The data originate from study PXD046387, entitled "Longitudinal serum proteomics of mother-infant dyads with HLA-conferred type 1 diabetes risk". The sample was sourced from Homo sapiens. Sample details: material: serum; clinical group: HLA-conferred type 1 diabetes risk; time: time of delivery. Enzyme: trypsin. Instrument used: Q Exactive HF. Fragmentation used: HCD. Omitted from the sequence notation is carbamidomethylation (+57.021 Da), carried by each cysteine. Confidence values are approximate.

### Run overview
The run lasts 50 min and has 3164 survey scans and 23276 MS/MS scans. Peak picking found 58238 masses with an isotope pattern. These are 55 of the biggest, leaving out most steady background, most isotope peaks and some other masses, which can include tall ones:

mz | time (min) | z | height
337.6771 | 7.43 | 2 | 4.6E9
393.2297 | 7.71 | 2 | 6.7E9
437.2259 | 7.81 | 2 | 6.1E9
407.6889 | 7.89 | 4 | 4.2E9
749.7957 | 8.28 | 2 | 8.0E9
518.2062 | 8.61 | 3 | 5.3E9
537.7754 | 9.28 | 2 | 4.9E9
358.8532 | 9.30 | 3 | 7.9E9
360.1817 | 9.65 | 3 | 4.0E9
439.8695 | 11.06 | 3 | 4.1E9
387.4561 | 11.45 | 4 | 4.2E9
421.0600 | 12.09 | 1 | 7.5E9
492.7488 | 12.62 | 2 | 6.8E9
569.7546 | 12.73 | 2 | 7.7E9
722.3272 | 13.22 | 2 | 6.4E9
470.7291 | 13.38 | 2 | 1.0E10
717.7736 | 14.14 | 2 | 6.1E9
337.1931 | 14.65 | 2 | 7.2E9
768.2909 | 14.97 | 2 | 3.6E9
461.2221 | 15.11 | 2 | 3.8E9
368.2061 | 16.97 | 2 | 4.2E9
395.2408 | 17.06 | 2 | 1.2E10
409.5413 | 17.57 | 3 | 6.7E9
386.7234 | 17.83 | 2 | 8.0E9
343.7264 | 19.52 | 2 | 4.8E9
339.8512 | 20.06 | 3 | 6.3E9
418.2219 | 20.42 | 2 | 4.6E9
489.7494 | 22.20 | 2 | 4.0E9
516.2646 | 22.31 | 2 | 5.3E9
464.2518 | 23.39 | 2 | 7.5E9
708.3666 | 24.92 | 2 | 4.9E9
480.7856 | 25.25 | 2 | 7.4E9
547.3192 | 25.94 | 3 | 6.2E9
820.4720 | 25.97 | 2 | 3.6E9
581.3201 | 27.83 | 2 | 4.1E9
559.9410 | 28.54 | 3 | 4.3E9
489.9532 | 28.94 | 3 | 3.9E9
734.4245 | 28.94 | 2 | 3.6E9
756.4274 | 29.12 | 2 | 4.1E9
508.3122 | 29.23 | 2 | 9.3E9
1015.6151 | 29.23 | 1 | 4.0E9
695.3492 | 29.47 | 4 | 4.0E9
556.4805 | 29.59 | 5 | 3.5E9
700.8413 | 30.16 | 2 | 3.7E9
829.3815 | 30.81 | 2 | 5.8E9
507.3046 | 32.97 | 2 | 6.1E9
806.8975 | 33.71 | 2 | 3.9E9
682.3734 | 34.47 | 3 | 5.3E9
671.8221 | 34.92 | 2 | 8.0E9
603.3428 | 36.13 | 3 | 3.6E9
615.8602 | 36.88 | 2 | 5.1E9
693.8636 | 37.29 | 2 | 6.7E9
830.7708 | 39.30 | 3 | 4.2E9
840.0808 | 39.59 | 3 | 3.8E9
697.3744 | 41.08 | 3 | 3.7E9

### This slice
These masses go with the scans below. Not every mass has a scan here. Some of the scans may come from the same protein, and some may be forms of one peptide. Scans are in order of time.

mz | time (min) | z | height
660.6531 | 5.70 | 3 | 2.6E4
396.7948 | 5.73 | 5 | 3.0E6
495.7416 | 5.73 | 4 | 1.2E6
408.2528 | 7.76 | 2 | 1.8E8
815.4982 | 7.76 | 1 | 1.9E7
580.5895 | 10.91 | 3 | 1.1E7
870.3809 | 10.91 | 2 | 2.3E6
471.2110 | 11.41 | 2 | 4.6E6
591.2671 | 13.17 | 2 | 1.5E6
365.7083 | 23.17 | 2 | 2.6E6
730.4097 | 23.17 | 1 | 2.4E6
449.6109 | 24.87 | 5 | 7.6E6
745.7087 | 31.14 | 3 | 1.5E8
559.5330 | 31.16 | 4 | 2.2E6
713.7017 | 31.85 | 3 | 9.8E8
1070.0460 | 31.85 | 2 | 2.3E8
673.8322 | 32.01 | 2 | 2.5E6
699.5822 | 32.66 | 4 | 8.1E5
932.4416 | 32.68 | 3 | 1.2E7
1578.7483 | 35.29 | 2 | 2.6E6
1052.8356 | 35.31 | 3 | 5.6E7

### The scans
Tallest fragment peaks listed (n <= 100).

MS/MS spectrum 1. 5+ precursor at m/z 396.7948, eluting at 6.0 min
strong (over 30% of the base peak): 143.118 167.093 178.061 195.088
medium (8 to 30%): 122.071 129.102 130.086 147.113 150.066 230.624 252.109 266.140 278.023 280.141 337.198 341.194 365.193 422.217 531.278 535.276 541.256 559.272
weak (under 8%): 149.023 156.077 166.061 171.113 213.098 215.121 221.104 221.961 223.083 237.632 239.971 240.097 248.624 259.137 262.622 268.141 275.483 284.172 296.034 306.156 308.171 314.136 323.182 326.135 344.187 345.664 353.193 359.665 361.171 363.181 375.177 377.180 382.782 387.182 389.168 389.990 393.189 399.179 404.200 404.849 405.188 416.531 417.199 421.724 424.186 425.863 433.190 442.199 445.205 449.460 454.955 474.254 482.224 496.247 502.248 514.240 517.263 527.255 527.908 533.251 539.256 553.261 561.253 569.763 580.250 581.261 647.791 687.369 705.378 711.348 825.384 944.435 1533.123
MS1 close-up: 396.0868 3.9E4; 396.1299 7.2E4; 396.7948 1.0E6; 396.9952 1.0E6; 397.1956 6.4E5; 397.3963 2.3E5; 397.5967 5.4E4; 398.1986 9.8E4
Candidates: {"GHGLGHGHEQQHGLGHGHK": "near certain"}
Protein: Kininogen-1 (KNG1, P01042)
Labelled peaks: 147.11 is y1 | 284.17 is y2 | 341.19 is y3 | 535.28 is y5 | 268.14 is y5 2+ | 705.38 is y7 | 353.19 is y7 2+ | 421.72 is y8 2+ | 711.35 is y13 2+ | 539.26 is y15 3+ | 195.09 is b2 | 252.11 is b3 | 365.19 is b4 | 422.22 is b5 | 559.27 is b6 | 280.14 is b6 2+ | 377.18 is b8 2+ | 569.76 is b11 2+ | 425.86 is b12 3+ | 129.10 is y1-H2O | 130.09 is y1-NH3 | 323.18 is y3-H2O | 404.20 is b5-H2O | 541.26 is b6-H2O | 561.25 is b11-NH3 2+ | 167.09 is a2 | 337.20 is a4 | 531.28 is a6 | 393.19 is precursor-H2O 5+ | 143.12 is internal GL-CO | 171.11 is internal GL | 308.17 is internal HGL | 389.17 is internal GHGH

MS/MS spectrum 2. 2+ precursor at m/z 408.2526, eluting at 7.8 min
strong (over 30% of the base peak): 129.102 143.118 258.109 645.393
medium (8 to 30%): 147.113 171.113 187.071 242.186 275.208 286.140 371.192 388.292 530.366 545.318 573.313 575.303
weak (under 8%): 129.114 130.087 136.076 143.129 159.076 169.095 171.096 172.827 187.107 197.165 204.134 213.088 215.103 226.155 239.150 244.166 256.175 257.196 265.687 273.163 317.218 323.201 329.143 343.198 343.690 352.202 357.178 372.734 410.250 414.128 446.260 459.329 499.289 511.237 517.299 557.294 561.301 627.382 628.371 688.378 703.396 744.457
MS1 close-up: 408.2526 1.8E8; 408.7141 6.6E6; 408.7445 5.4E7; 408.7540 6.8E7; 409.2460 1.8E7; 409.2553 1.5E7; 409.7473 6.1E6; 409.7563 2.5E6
Candidates: {"AVDAALKK": "near certain"}
Protein: Kininogen-1 (KNG1, P01042)
Labelled peaks: 147.11 is y1 | 275.21 is y2 | 388.29 is y3 | 459.33 is y4 | 530.37 is y5 | 265.69 is y5 2+ | 645.39 is y6 | 323.20 is y6 2+ | 744.46 is y7 | 372.73 is y7 2+ | 171.11 is b2 | 286.14 is b3 | 357.18 is b4 | 129.10 is y1-H2O | 130.09 is y1-NH3 | 257.20 is y2-H2O | 627.38 is y6-H2O | 628.37 is y6-NH3 | 143.12 is a2 | 159.08 is internal DA-CO | 187.07 is internal DA | 187.11 is internal VD-CO | 215.10 is internal VD | 242.19 is internal LK | 258.11 is internal DAA | 371.19 is internal DAAL

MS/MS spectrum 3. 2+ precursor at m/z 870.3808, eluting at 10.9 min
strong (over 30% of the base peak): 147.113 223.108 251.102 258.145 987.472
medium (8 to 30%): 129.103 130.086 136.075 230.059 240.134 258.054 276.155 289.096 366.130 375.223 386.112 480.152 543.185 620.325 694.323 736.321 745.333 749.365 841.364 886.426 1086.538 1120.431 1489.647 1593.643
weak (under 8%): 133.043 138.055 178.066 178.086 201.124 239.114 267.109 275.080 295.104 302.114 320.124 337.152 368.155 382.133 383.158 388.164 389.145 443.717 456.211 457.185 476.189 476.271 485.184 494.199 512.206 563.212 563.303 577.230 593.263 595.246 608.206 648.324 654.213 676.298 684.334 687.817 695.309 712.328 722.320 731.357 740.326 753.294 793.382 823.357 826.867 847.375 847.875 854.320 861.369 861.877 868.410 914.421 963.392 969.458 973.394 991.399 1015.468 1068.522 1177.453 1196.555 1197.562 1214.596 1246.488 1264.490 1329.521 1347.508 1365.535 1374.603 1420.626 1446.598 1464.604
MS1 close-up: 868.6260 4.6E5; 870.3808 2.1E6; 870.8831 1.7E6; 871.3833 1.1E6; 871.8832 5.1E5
Candidates: {"SYS[+27.9949]CQVTHEGSTVEK": "very likely"}
Protein: Immunoglobulin lambda-1 light chain (P0DOX8) (or a close relative)
Labelled peaks: 147.11 is y1 | 276.16 is y2 | 375.22 is y3 | 476.27 is y4 | 563.30 is y5 | 620.33 is y6 | 749.37 is y7 | 886.43 is y8 | 443.72 is y8 2+ | 987.47 is y9 | 1086.54 is y10 | 1214.60 is y11 | 687.82 is y12 2+ | 1489.65 is y13 | 745.33 is y13 2+ | 826.87 is y14 2+ | 251.10 is b2 | 366.13 is b3 | 654.21 is b5 | 753.29 is b6 | 991.40 is b8 | 1120.43 is b9 | 1177.45 is b10 | 1264.49 is b11 | 1365.54 is b12 | 1464.60 is b13 | 1593.64 is b14 | 129.10 is y1-H2O | 130.09 is y1-NH3 | 258.15 is y2-H2O | 731.36 is y7-H2O | 868.41 is y8-H2O | 969.46 is y9-H2O | 1068.52 is y10-H2O | 1197.56 is y11-NH3 | 736.32 is y13-H2O 2+ | 1246.49 is b11-H2O | 1446.60 is b13-H2O | 223.11 is a2 | 963.39 is a8 | 861.37 is precursor-H2O 2+ | 201.12 is internal VT | 239.11 is internal TH | 267.11 is internal HE | 289.10 is internal CQ | 368.16 is internal THE | 388.16 is internal CQV | 133.04 is imm(C(cam)) | 136.08 is imm(Y) | 861.88 is precursor-H2O 2+ isotope

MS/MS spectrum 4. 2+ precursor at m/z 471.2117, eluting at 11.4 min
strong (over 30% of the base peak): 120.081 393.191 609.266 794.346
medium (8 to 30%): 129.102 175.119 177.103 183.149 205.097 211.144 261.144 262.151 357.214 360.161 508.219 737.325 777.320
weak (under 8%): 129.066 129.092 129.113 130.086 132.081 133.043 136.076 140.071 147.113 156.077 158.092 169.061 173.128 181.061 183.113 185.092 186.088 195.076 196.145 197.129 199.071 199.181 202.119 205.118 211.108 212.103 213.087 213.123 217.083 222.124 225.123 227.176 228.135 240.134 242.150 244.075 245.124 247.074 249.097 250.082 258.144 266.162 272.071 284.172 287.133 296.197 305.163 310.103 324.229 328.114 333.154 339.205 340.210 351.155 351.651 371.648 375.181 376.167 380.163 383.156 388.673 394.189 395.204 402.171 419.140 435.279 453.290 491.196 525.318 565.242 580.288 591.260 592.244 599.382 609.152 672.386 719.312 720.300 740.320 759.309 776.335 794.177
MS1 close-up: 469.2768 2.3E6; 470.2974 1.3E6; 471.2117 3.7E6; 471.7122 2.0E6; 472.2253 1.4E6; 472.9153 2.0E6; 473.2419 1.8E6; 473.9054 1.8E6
Candidates: {"FGQTDMSR": "near certain"}
Protein: C-reactive protein (CRP, P02741)
Labelled peaks: 175.12 is y1 | 262.15 is y2 | 393.19 is y3 | 508.22 is y4 | 609.27 is y5 | 737.33 is y6 | 794.35 is y7 | 205.10 is b2 | 333.15 is b3 | 158.09 is y1-NH3 | 245.12 is y2-NH3 | 375.18 is y3-H2O | 376.17 is y3-NH3 | 491.20 is y4-NH3 | 591.26 is y5-H2O | 592.24 is y5-NH3 | 719.31 is y6-H2O | 720.30 is y6-NH3 | 360.16 is y6-H2O 2+ | 776.34 is y7-H2O | 777.32 is y7-NH3 | 388.67 is y7-H2O 2+ | 177.10 is a2 | 305.16 is a3 | 186.09 is internal GQ | 199.07 is internal TD-H2O | 217.08 is internal TD | 247.07 is internal DM | 287.13 is internal GQT | 120.08 is imm(F) | 129.11 is imm(R)

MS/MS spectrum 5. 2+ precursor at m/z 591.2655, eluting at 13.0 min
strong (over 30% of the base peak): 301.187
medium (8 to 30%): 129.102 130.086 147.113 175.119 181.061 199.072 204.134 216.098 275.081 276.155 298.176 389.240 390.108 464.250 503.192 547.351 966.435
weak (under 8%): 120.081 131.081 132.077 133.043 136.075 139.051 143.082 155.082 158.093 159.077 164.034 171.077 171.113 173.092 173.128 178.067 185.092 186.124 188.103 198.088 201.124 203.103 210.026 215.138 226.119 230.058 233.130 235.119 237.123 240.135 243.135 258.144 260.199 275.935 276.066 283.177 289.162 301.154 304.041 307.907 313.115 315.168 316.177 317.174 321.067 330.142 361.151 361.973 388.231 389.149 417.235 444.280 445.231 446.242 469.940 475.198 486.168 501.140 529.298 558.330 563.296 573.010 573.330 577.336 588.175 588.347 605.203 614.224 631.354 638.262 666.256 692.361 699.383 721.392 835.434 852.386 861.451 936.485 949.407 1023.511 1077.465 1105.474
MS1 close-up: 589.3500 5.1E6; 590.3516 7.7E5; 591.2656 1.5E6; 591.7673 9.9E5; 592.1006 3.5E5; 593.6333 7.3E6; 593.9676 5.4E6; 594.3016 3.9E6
Candidates: {"SQNCDIYPGK": "near certain"}
Protein: Kininogen-1 (KNG1, P01042)
Labelled peaks: 147.11 is y1 | 204.13 is y2 | 301.19 is y3 | 464.25 is y4 | 577.34 is y5 | 692.36 is y6 | 852.39 is y7 | 966.44 is y8 | 216.10 is b2 | 330.14 is b3 | 605.20 is b5 | 129.10 is y1-H2O | 130.09 is y1-NH3 | 186.12 is y2-H2O | 283.18 is y3-H2O | 446.24 is y4-H2O | 949.41 is y8-NH3 | 1077.47 is y9-NH3 | 198.09 is b2-H2O | 199.07 is b2-NH3 | 313.12 is b3-NH3 | 588.18 is b5-NH3 | 188.10 is a2 | 155.08 is internal PG | 275.08 is internal NC | 276.07 is internal CD | 389.15 is internal CDI | 390.11 is internal NCD | 503.19 is internal NCDI | 133.04 is imm(C(cam)) | 136.08 is imm(Y)

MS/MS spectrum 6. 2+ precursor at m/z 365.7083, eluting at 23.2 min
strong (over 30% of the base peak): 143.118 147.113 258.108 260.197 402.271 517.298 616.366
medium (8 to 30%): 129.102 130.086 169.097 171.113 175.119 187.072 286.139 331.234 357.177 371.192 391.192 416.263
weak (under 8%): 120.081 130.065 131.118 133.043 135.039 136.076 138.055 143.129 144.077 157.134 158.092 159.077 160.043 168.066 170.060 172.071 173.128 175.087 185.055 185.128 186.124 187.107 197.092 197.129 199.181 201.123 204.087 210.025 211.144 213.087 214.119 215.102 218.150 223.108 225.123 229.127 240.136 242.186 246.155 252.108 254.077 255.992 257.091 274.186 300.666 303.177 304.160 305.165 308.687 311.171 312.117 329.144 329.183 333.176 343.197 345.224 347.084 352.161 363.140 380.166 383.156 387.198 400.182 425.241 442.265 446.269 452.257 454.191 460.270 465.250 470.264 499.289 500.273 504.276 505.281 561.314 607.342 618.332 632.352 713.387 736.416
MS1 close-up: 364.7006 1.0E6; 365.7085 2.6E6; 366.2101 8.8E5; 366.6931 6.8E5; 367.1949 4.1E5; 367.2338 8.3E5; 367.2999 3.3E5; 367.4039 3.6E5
Candidates: {"[+43.0058]-AVDAALK": "very likely"}
Protein: Kininogen-1 (KNG1, P01042)
Labelled peaks: 147.11 is y1 | 260.20 is y2 | 331.23 is y3 | 402.27 is y4 | 517.30 is y5 | 616.37 is y6 | 308.69 is y6 2+ | 214.12 is b2 | 329.14 is b3 | 400.18 is b4 | 129.10 is y1-H2O | 130.09 is y1-NH3 | 242.19 is y2-H2O | 499.29 is y5-H2O | 500.27 is y5-NH3 | 186.12 is a2 | 258.11 is internal DAA | 286.14 is internal VDA | 357.18 is internal VDAA | 371.19 is internal DAAL

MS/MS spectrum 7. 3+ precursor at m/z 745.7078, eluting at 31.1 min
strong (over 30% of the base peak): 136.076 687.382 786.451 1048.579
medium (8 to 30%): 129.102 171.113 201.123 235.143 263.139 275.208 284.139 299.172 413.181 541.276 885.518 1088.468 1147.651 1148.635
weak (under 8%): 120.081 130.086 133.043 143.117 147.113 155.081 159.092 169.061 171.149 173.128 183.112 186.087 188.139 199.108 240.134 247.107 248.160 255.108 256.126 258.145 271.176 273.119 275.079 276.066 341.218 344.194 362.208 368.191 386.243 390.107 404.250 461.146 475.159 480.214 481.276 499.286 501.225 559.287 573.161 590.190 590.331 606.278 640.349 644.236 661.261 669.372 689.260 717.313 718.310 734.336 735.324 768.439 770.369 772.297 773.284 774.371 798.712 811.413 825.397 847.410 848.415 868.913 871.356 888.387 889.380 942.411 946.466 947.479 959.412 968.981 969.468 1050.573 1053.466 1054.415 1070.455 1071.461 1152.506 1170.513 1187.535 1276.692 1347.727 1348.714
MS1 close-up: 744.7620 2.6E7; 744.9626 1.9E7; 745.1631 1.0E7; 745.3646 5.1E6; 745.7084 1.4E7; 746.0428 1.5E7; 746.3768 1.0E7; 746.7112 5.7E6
Candidates: {"LGQSLDCNAEVYVVPWEKK": "near certain"}
Protein: Kininogen-1 (KNG1, P01042)
Labelled peaks: 147.11 is y1 | 275.21 is y2 | 404.25 is y3 | 590.33 is y4 | 687.38 is y5 | 344.19 is y5 2+ | 786.45 is y6 | 885.52 is y7 | 1048.58 is y8 | 1147.65 is y9 | 1276.69 is y10 | 1347.73 is y11 | 811.41 is y13 2+ | 868.91 is y14 2+ | 968.98 is y16 2+ | 171.11 is b2 | 299.17 is b3 | 499.29 is b5 | 888.39 is b8 | 1088.47 is b10 | 1187.54 is b11 | 129.10 is y1-H2O | 130.09 is y1-NH3 | 386.24 is y3-H2O | 669.37 is y5-H2O | 768.44 is y6-H2O | 368.19 is b4-H2O | 481.28 is b5-H2O | 871.36 is b8-NH3 | 1070.46 is b10-H2O | 1170.51 is b11-NH3 | 143.12 is a2 | 271.18 is a3 | 173.13 is internal SL-CO | 183.11 is internal SL-H2O | 186.09 is internal GQ | 201.12 is internal SL | 235.14 is internal VY-CO | 240.13 is internal EK-H2O | 255.11 is internal GQS-H2O | 258.15 is internal EK | 263.14 is internal VY | 273.12 is internal GQS | 275.08 is internal CN | 276.07 is internal DC | 284.14 is internal PW | 362.21 is internal VYV | 390.11 is internal DCN | 413.18 is internal PWE | 461.15 is internal DCNA | 475.16 is internal CNAE | 541.28 is internal PWEK | 133.04 is imm(C(cam)) | 136.08 is imm(Y) | 159.09 is imm(W) | 1071.46 is b10-H2O isotope

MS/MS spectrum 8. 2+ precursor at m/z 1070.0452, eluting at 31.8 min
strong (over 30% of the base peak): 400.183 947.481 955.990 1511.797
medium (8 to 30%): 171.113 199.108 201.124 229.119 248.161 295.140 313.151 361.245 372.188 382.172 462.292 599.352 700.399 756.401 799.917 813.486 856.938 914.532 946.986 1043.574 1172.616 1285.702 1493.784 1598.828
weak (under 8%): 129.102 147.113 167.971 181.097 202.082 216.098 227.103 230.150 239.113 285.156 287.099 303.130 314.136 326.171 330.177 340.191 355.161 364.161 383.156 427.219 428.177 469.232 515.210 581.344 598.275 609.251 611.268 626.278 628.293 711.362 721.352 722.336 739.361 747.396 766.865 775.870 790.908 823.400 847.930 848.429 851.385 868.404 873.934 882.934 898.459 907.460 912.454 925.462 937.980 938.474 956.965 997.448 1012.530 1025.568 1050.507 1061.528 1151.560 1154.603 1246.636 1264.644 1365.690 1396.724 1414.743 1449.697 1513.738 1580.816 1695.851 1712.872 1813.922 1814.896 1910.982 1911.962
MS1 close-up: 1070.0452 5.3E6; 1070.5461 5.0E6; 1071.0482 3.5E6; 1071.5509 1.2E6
Candidates: {"DIPTNSPELEETLTHTITK": "near certain"}
Protein: Kininogen-1 (KNG1, P01042)
Labelled peaks: 147.11 is y1 | 248.16 is y2 | 361.25 is y3 | 462.29 is y4 | 599.35 is y5 | 700.40 is y6 | 813.49 is y7 | 914.53 is y8 | 1043.57 is y9 | 1172.62 is y10 | 1285.70 is y11 | 1414.74 is y12 | 1511.80 is y13 | 756.40 is y13 2+ | 1598.83 is y14 | 799.92 is y14 2+ | 1712.87 is y15 | 856.94 is y15 2+ | 1813.92 is y16 | 907.46 is y16 2+ | 1910.98 is y17 | 955.99 is y17 2+ | 1012.53 is y18 2+ | 229.12 is b2 | 326.17 is b3 | 427.22 is b4 | 628.29 is b6 | 129.10 is y1-H2O | 230.15 is y2-H2O | 581.34 is y5-H2O | 1025.57 is y9-H2O | 1154.60 is y10-H2O | 1396.72 is y12-H2O | 1493.78 is y13-H2O | 747.40 is y13-H2O 2+ | 1580.82 is y14-H2O | 790.91 is y14-H2O 2+ | 1695.85 is y15-NH3 | 847.93 is y15-H2O 2+ | 848.43 is y15-NH3 2+ | 898.46 is y16-H2O 2+ | 946.99 is y17-H2O 2+ | 947.48 is y17-NH3 2+ | 611.27 is b6-NH3 | 201.12 is a2 | 1061.53 is precursor-NH3 2+ | 171.11 is internal PT-CO | 181.10 is internal PT-H2O | 199.11 is internal PT | 202.08 is internal NS | 216.10 is internal TN | 227.10 is internal PE | 239.11 is internal TH | 295.14 is internal PTN-H2O | 303.13 is internal TNS | 313.15 is internal PTN | 314.14 is internal SPE | 400.18 is internal PTNS | 428.18 is internal NSPE | 469.23 is internal PELE | 598.28 is internal PELEE | 626.28 is internal PTNSPE

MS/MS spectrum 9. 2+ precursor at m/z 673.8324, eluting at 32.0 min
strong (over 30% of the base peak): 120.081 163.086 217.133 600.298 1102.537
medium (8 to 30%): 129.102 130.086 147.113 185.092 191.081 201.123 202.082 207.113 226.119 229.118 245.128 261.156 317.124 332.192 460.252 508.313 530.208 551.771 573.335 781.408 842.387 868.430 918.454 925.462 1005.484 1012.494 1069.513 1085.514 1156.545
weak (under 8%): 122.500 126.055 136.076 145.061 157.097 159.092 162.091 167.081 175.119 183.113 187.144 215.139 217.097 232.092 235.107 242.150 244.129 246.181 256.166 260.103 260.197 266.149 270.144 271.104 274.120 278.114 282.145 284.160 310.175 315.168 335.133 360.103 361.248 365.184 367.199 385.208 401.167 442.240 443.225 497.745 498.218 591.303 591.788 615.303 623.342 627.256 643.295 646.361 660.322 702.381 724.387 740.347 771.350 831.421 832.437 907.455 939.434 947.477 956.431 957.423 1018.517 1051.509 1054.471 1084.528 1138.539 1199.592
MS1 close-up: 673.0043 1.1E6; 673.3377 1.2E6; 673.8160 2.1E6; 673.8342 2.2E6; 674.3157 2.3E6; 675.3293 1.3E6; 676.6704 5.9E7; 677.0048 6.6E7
Candidates: {"FPPSSEELQANK": "near certain"}
Protein: Immunoglobulin lambda-1 light chain (P0DOX8) (or a close relative)
Labelled peaks: 147.11 is y1 | 261.16 is y2 | 332.19 is y3 | 460.25 is y4 | 573.34 is y5 | 702.38 is y6 | 831.42 is y7 | 918.45 is y8 | 1005.48 is y9 | 1102.54 is y10 | 551.77 is y10 2+ | 1199.59 is y11 | 600.30 is y11 2+ | 245.13 is b2 | 129.10 is y1-H2O | 130.09 is y1-NH3 | 244.13 is y2-NH3 | 315.17 is y3-NH3 | 442.24 is y4-H2O | 443.23 is y4-NH3 | 1084.53 is y10-H2O | 1085.51 is y10-NH3 | 591.79 is y11-NH3 2+ | 217.13 is a2 | 157.10 is internal PS-CO | 167.08 is internal PS-H2O | 185.09 is internal PS | 242.15 is internal LQ | 282.15 is internal PPS | 401.17 is internal PSSE | 498.22 is internal PPSSE | 530.21 is internal PSSEE | 643.30 is internal PSSEEL | 120.08 is imm(F)

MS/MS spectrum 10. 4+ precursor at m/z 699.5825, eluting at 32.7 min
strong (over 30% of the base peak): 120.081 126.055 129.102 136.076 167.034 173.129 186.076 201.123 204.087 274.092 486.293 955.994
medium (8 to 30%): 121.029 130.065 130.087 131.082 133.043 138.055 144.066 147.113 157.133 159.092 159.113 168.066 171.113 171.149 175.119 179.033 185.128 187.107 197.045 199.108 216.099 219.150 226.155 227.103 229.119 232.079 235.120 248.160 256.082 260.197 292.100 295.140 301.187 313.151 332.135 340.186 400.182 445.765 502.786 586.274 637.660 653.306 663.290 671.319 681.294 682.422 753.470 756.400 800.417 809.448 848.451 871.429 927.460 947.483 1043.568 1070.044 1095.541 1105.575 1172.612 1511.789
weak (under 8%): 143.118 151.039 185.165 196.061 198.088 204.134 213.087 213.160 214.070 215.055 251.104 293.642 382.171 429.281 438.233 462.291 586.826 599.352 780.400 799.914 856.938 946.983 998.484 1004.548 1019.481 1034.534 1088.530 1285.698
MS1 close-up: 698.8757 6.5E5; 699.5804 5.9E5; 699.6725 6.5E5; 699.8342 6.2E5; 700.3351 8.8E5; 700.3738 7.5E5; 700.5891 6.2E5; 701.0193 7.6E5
Candidates: {"DIPTNSPELEETLTHTITK with O-linked sugar of composition HexNAc1Hex1NeuAc1 (+656.228 Da) (unlocalised)": "very likely"}
Protein: Kininogen-1 (KNG1, P01042)
Labelled peaks: 147.11 is y1 | 248.16 is y2 | 462.29 is y4 | 599.35 is y5 | 1043.57 is y9 | 1172.61 is y10 | 1285.70 is y11 | 1511.79 is y13 | 756.40 is y13 2+ | 799.91 is y14 2+ | 856.94 is y15 2+ | 955.99 is y17 2+ | 637.66 is y17 3+ | 229.12 is b2 | 129.10 is y1-H2O | 130.09 is y1-NH3 | 946.98 is y17-H2O 2+ | 947.48 is y17-NH3 2+ | 201.12 is a2 | 138.06 is HexNAc fragment | 144.07 is HexNAc fragment | 168.07 is HexNAc-2H2O | 186.08 is HexNAc-H2O | 204.09 is HexNAc | 274.09 is NeuAc-H2O | 292.10 is NeuAc | 1070.04 is Y0 2+ | 295.14 is internal PTN-H2O | 313.15 is internal PTN | 340.19 is internal PEL | 400.18 is internal PTNS | 800.42 is y14 2+ isotope

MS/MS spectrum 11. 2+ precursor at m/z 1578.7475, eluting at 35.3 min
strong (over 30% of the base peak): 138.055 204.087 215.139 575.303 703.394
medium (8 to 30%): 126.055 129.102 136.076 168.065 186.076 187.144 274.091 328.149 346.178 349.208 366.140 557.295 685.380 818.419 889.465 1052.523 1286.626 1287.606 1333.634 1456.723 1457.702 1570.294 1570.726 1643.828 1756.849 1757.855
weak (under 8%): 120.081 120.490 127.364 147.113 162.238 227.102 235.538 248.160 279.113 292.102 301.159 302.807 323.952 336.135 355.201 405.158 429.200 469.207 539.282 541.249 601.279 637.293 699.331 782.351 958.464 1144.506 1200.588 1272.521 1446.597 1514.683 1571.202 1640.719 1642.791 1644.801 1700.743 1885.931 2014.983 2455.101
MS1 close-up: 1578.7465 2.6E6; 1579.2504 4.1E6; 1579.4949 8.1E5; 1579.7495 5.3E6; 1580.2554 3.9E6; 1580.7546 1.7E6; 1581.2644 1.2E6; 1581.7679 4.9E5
Candidates: {"TLMFGSYLDDEKNWGLSFYADKPETTK": "near certain"}
Protein: Alpha-1-acid glycoprotein 2 (ORM2, P19652)
Labelled peaks: 147.11 is y1 | 248.16 is y2 | 349.21 is y3 | 575.30 is y5 | 703.39 is y6 | 818.42 is y7 | 889.47 is y8 | 1052.52 is y9 | 1286.63 is y11 | 1456.72 is y13 | 1642.79 is y14 | 1756.85 is y15 | 215.14 is b2 | 346.18 is b3 | 637.29 is b6 | 1272.52 is b11 | 1514.68 is b13 | 1700.74 is b14 | 129.10 is y1-H2O | 557.30 is y5-H2O | 685.38 is y6-H2O | 782.35 is b7-H2O | 187.14 is a2 | 227.10 is internal PE | 279.11 is internal MF | 328.15 is internal PET | 336.14 is internal MFG | 429.20 is internal PETT | 469.21 is internal SFYA | 120.08 is imm(F) | 136.08 is imm(Y) | 1757.86 is y15 isotope

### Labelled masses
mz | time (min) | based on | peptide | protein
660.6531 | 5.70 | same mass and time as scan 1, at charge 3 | GHGLGHGHEQQHGLGHGHK | KNG1
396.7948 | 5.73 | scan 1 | GHGLGHGHEQQHGLGHGHK | KNG1
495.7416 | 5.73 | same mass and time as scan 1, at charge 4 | GHGLGHGHEQQHGLGHGHK | KNG1
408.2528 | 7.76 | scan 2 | AVDAALKK | KNG1
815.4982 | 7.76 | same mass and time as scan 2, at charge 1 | AVDAALKK | KNG1
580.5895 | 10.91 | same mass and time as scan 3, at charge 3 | SYS[+27.9949]CQVTHEGSTVEK | Immunoglobulin lambda-1 light chain (P0DOX8) (or a close relative)
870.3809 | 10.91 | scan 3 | SYS[+27.9949]CQVTHEGSTVEK | Immunoglobulin lambda-1 light chain (P0DOX8) (or a close relative)
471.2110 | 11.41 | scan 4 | FGQTDMSR | CRP
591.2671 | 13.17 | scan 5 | SQNCDIYPGK | KNG1
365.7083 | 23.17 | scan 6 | [+43.0058]-AVDAALK | KNG1
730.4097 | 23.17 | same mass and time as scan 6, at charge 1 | [+43.0058]-AVDAALK | KNG1
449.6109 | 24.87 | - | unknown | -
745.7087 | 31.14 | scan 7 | LGQSLDCNAEVYVVPWEKK | KNG1
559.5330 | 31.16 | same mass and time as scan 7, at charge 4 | LGQSLDCNAEVYVVPWEKK | KNG1
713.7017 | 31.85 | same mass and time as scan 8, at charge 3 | DIPTNSPELEETLTHTITK | KNG1
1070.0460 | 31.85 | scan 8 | DIPTNSPELEETLTHTITK | KNG1
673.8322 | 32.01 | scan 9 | FPPSSEELQANK | Immunoglobulin lambda-1 light chain (P0DOX8) (or a close relative)
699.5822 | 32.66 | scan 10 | DIPTNSPELEETLTHTITK with O-linked sugar of composition HexNAc1Hex1NeuAc1 (+656.228 Da) (unlocalised) | KNG1
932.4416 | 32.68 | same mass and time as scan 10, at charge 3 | DIPTNSPELEETLTHTITK plus O-linked sugar of composition HexNAc1Hex1NeuAc1 (+656.228 Da), site not determined | KNG1
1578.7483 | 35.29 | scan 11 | TLMFGSYLDDEKNWGLSFYADKPETTK | ORM2
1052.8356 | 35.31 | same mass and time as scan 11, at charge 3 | TLMFGSYLDDEKNWGLSFYADKPETTK | ORM2

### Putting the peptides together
- Scans 1, 2, 5, 6, 7, 8 and 10: 6 peptides of Kininogen-1 (KNG1, P01042). These scans cover residues 36-43, 245-254, 270-288, 345-363 and 458-476 of its 644 residues.
- Scans 3 and 9: 2 peptides of Immunoglobulin lambda-1 light chain (P0DOX8). These scans cover residues 122-133 and 194-208 of its 216 residues. Each could also come from a close relative.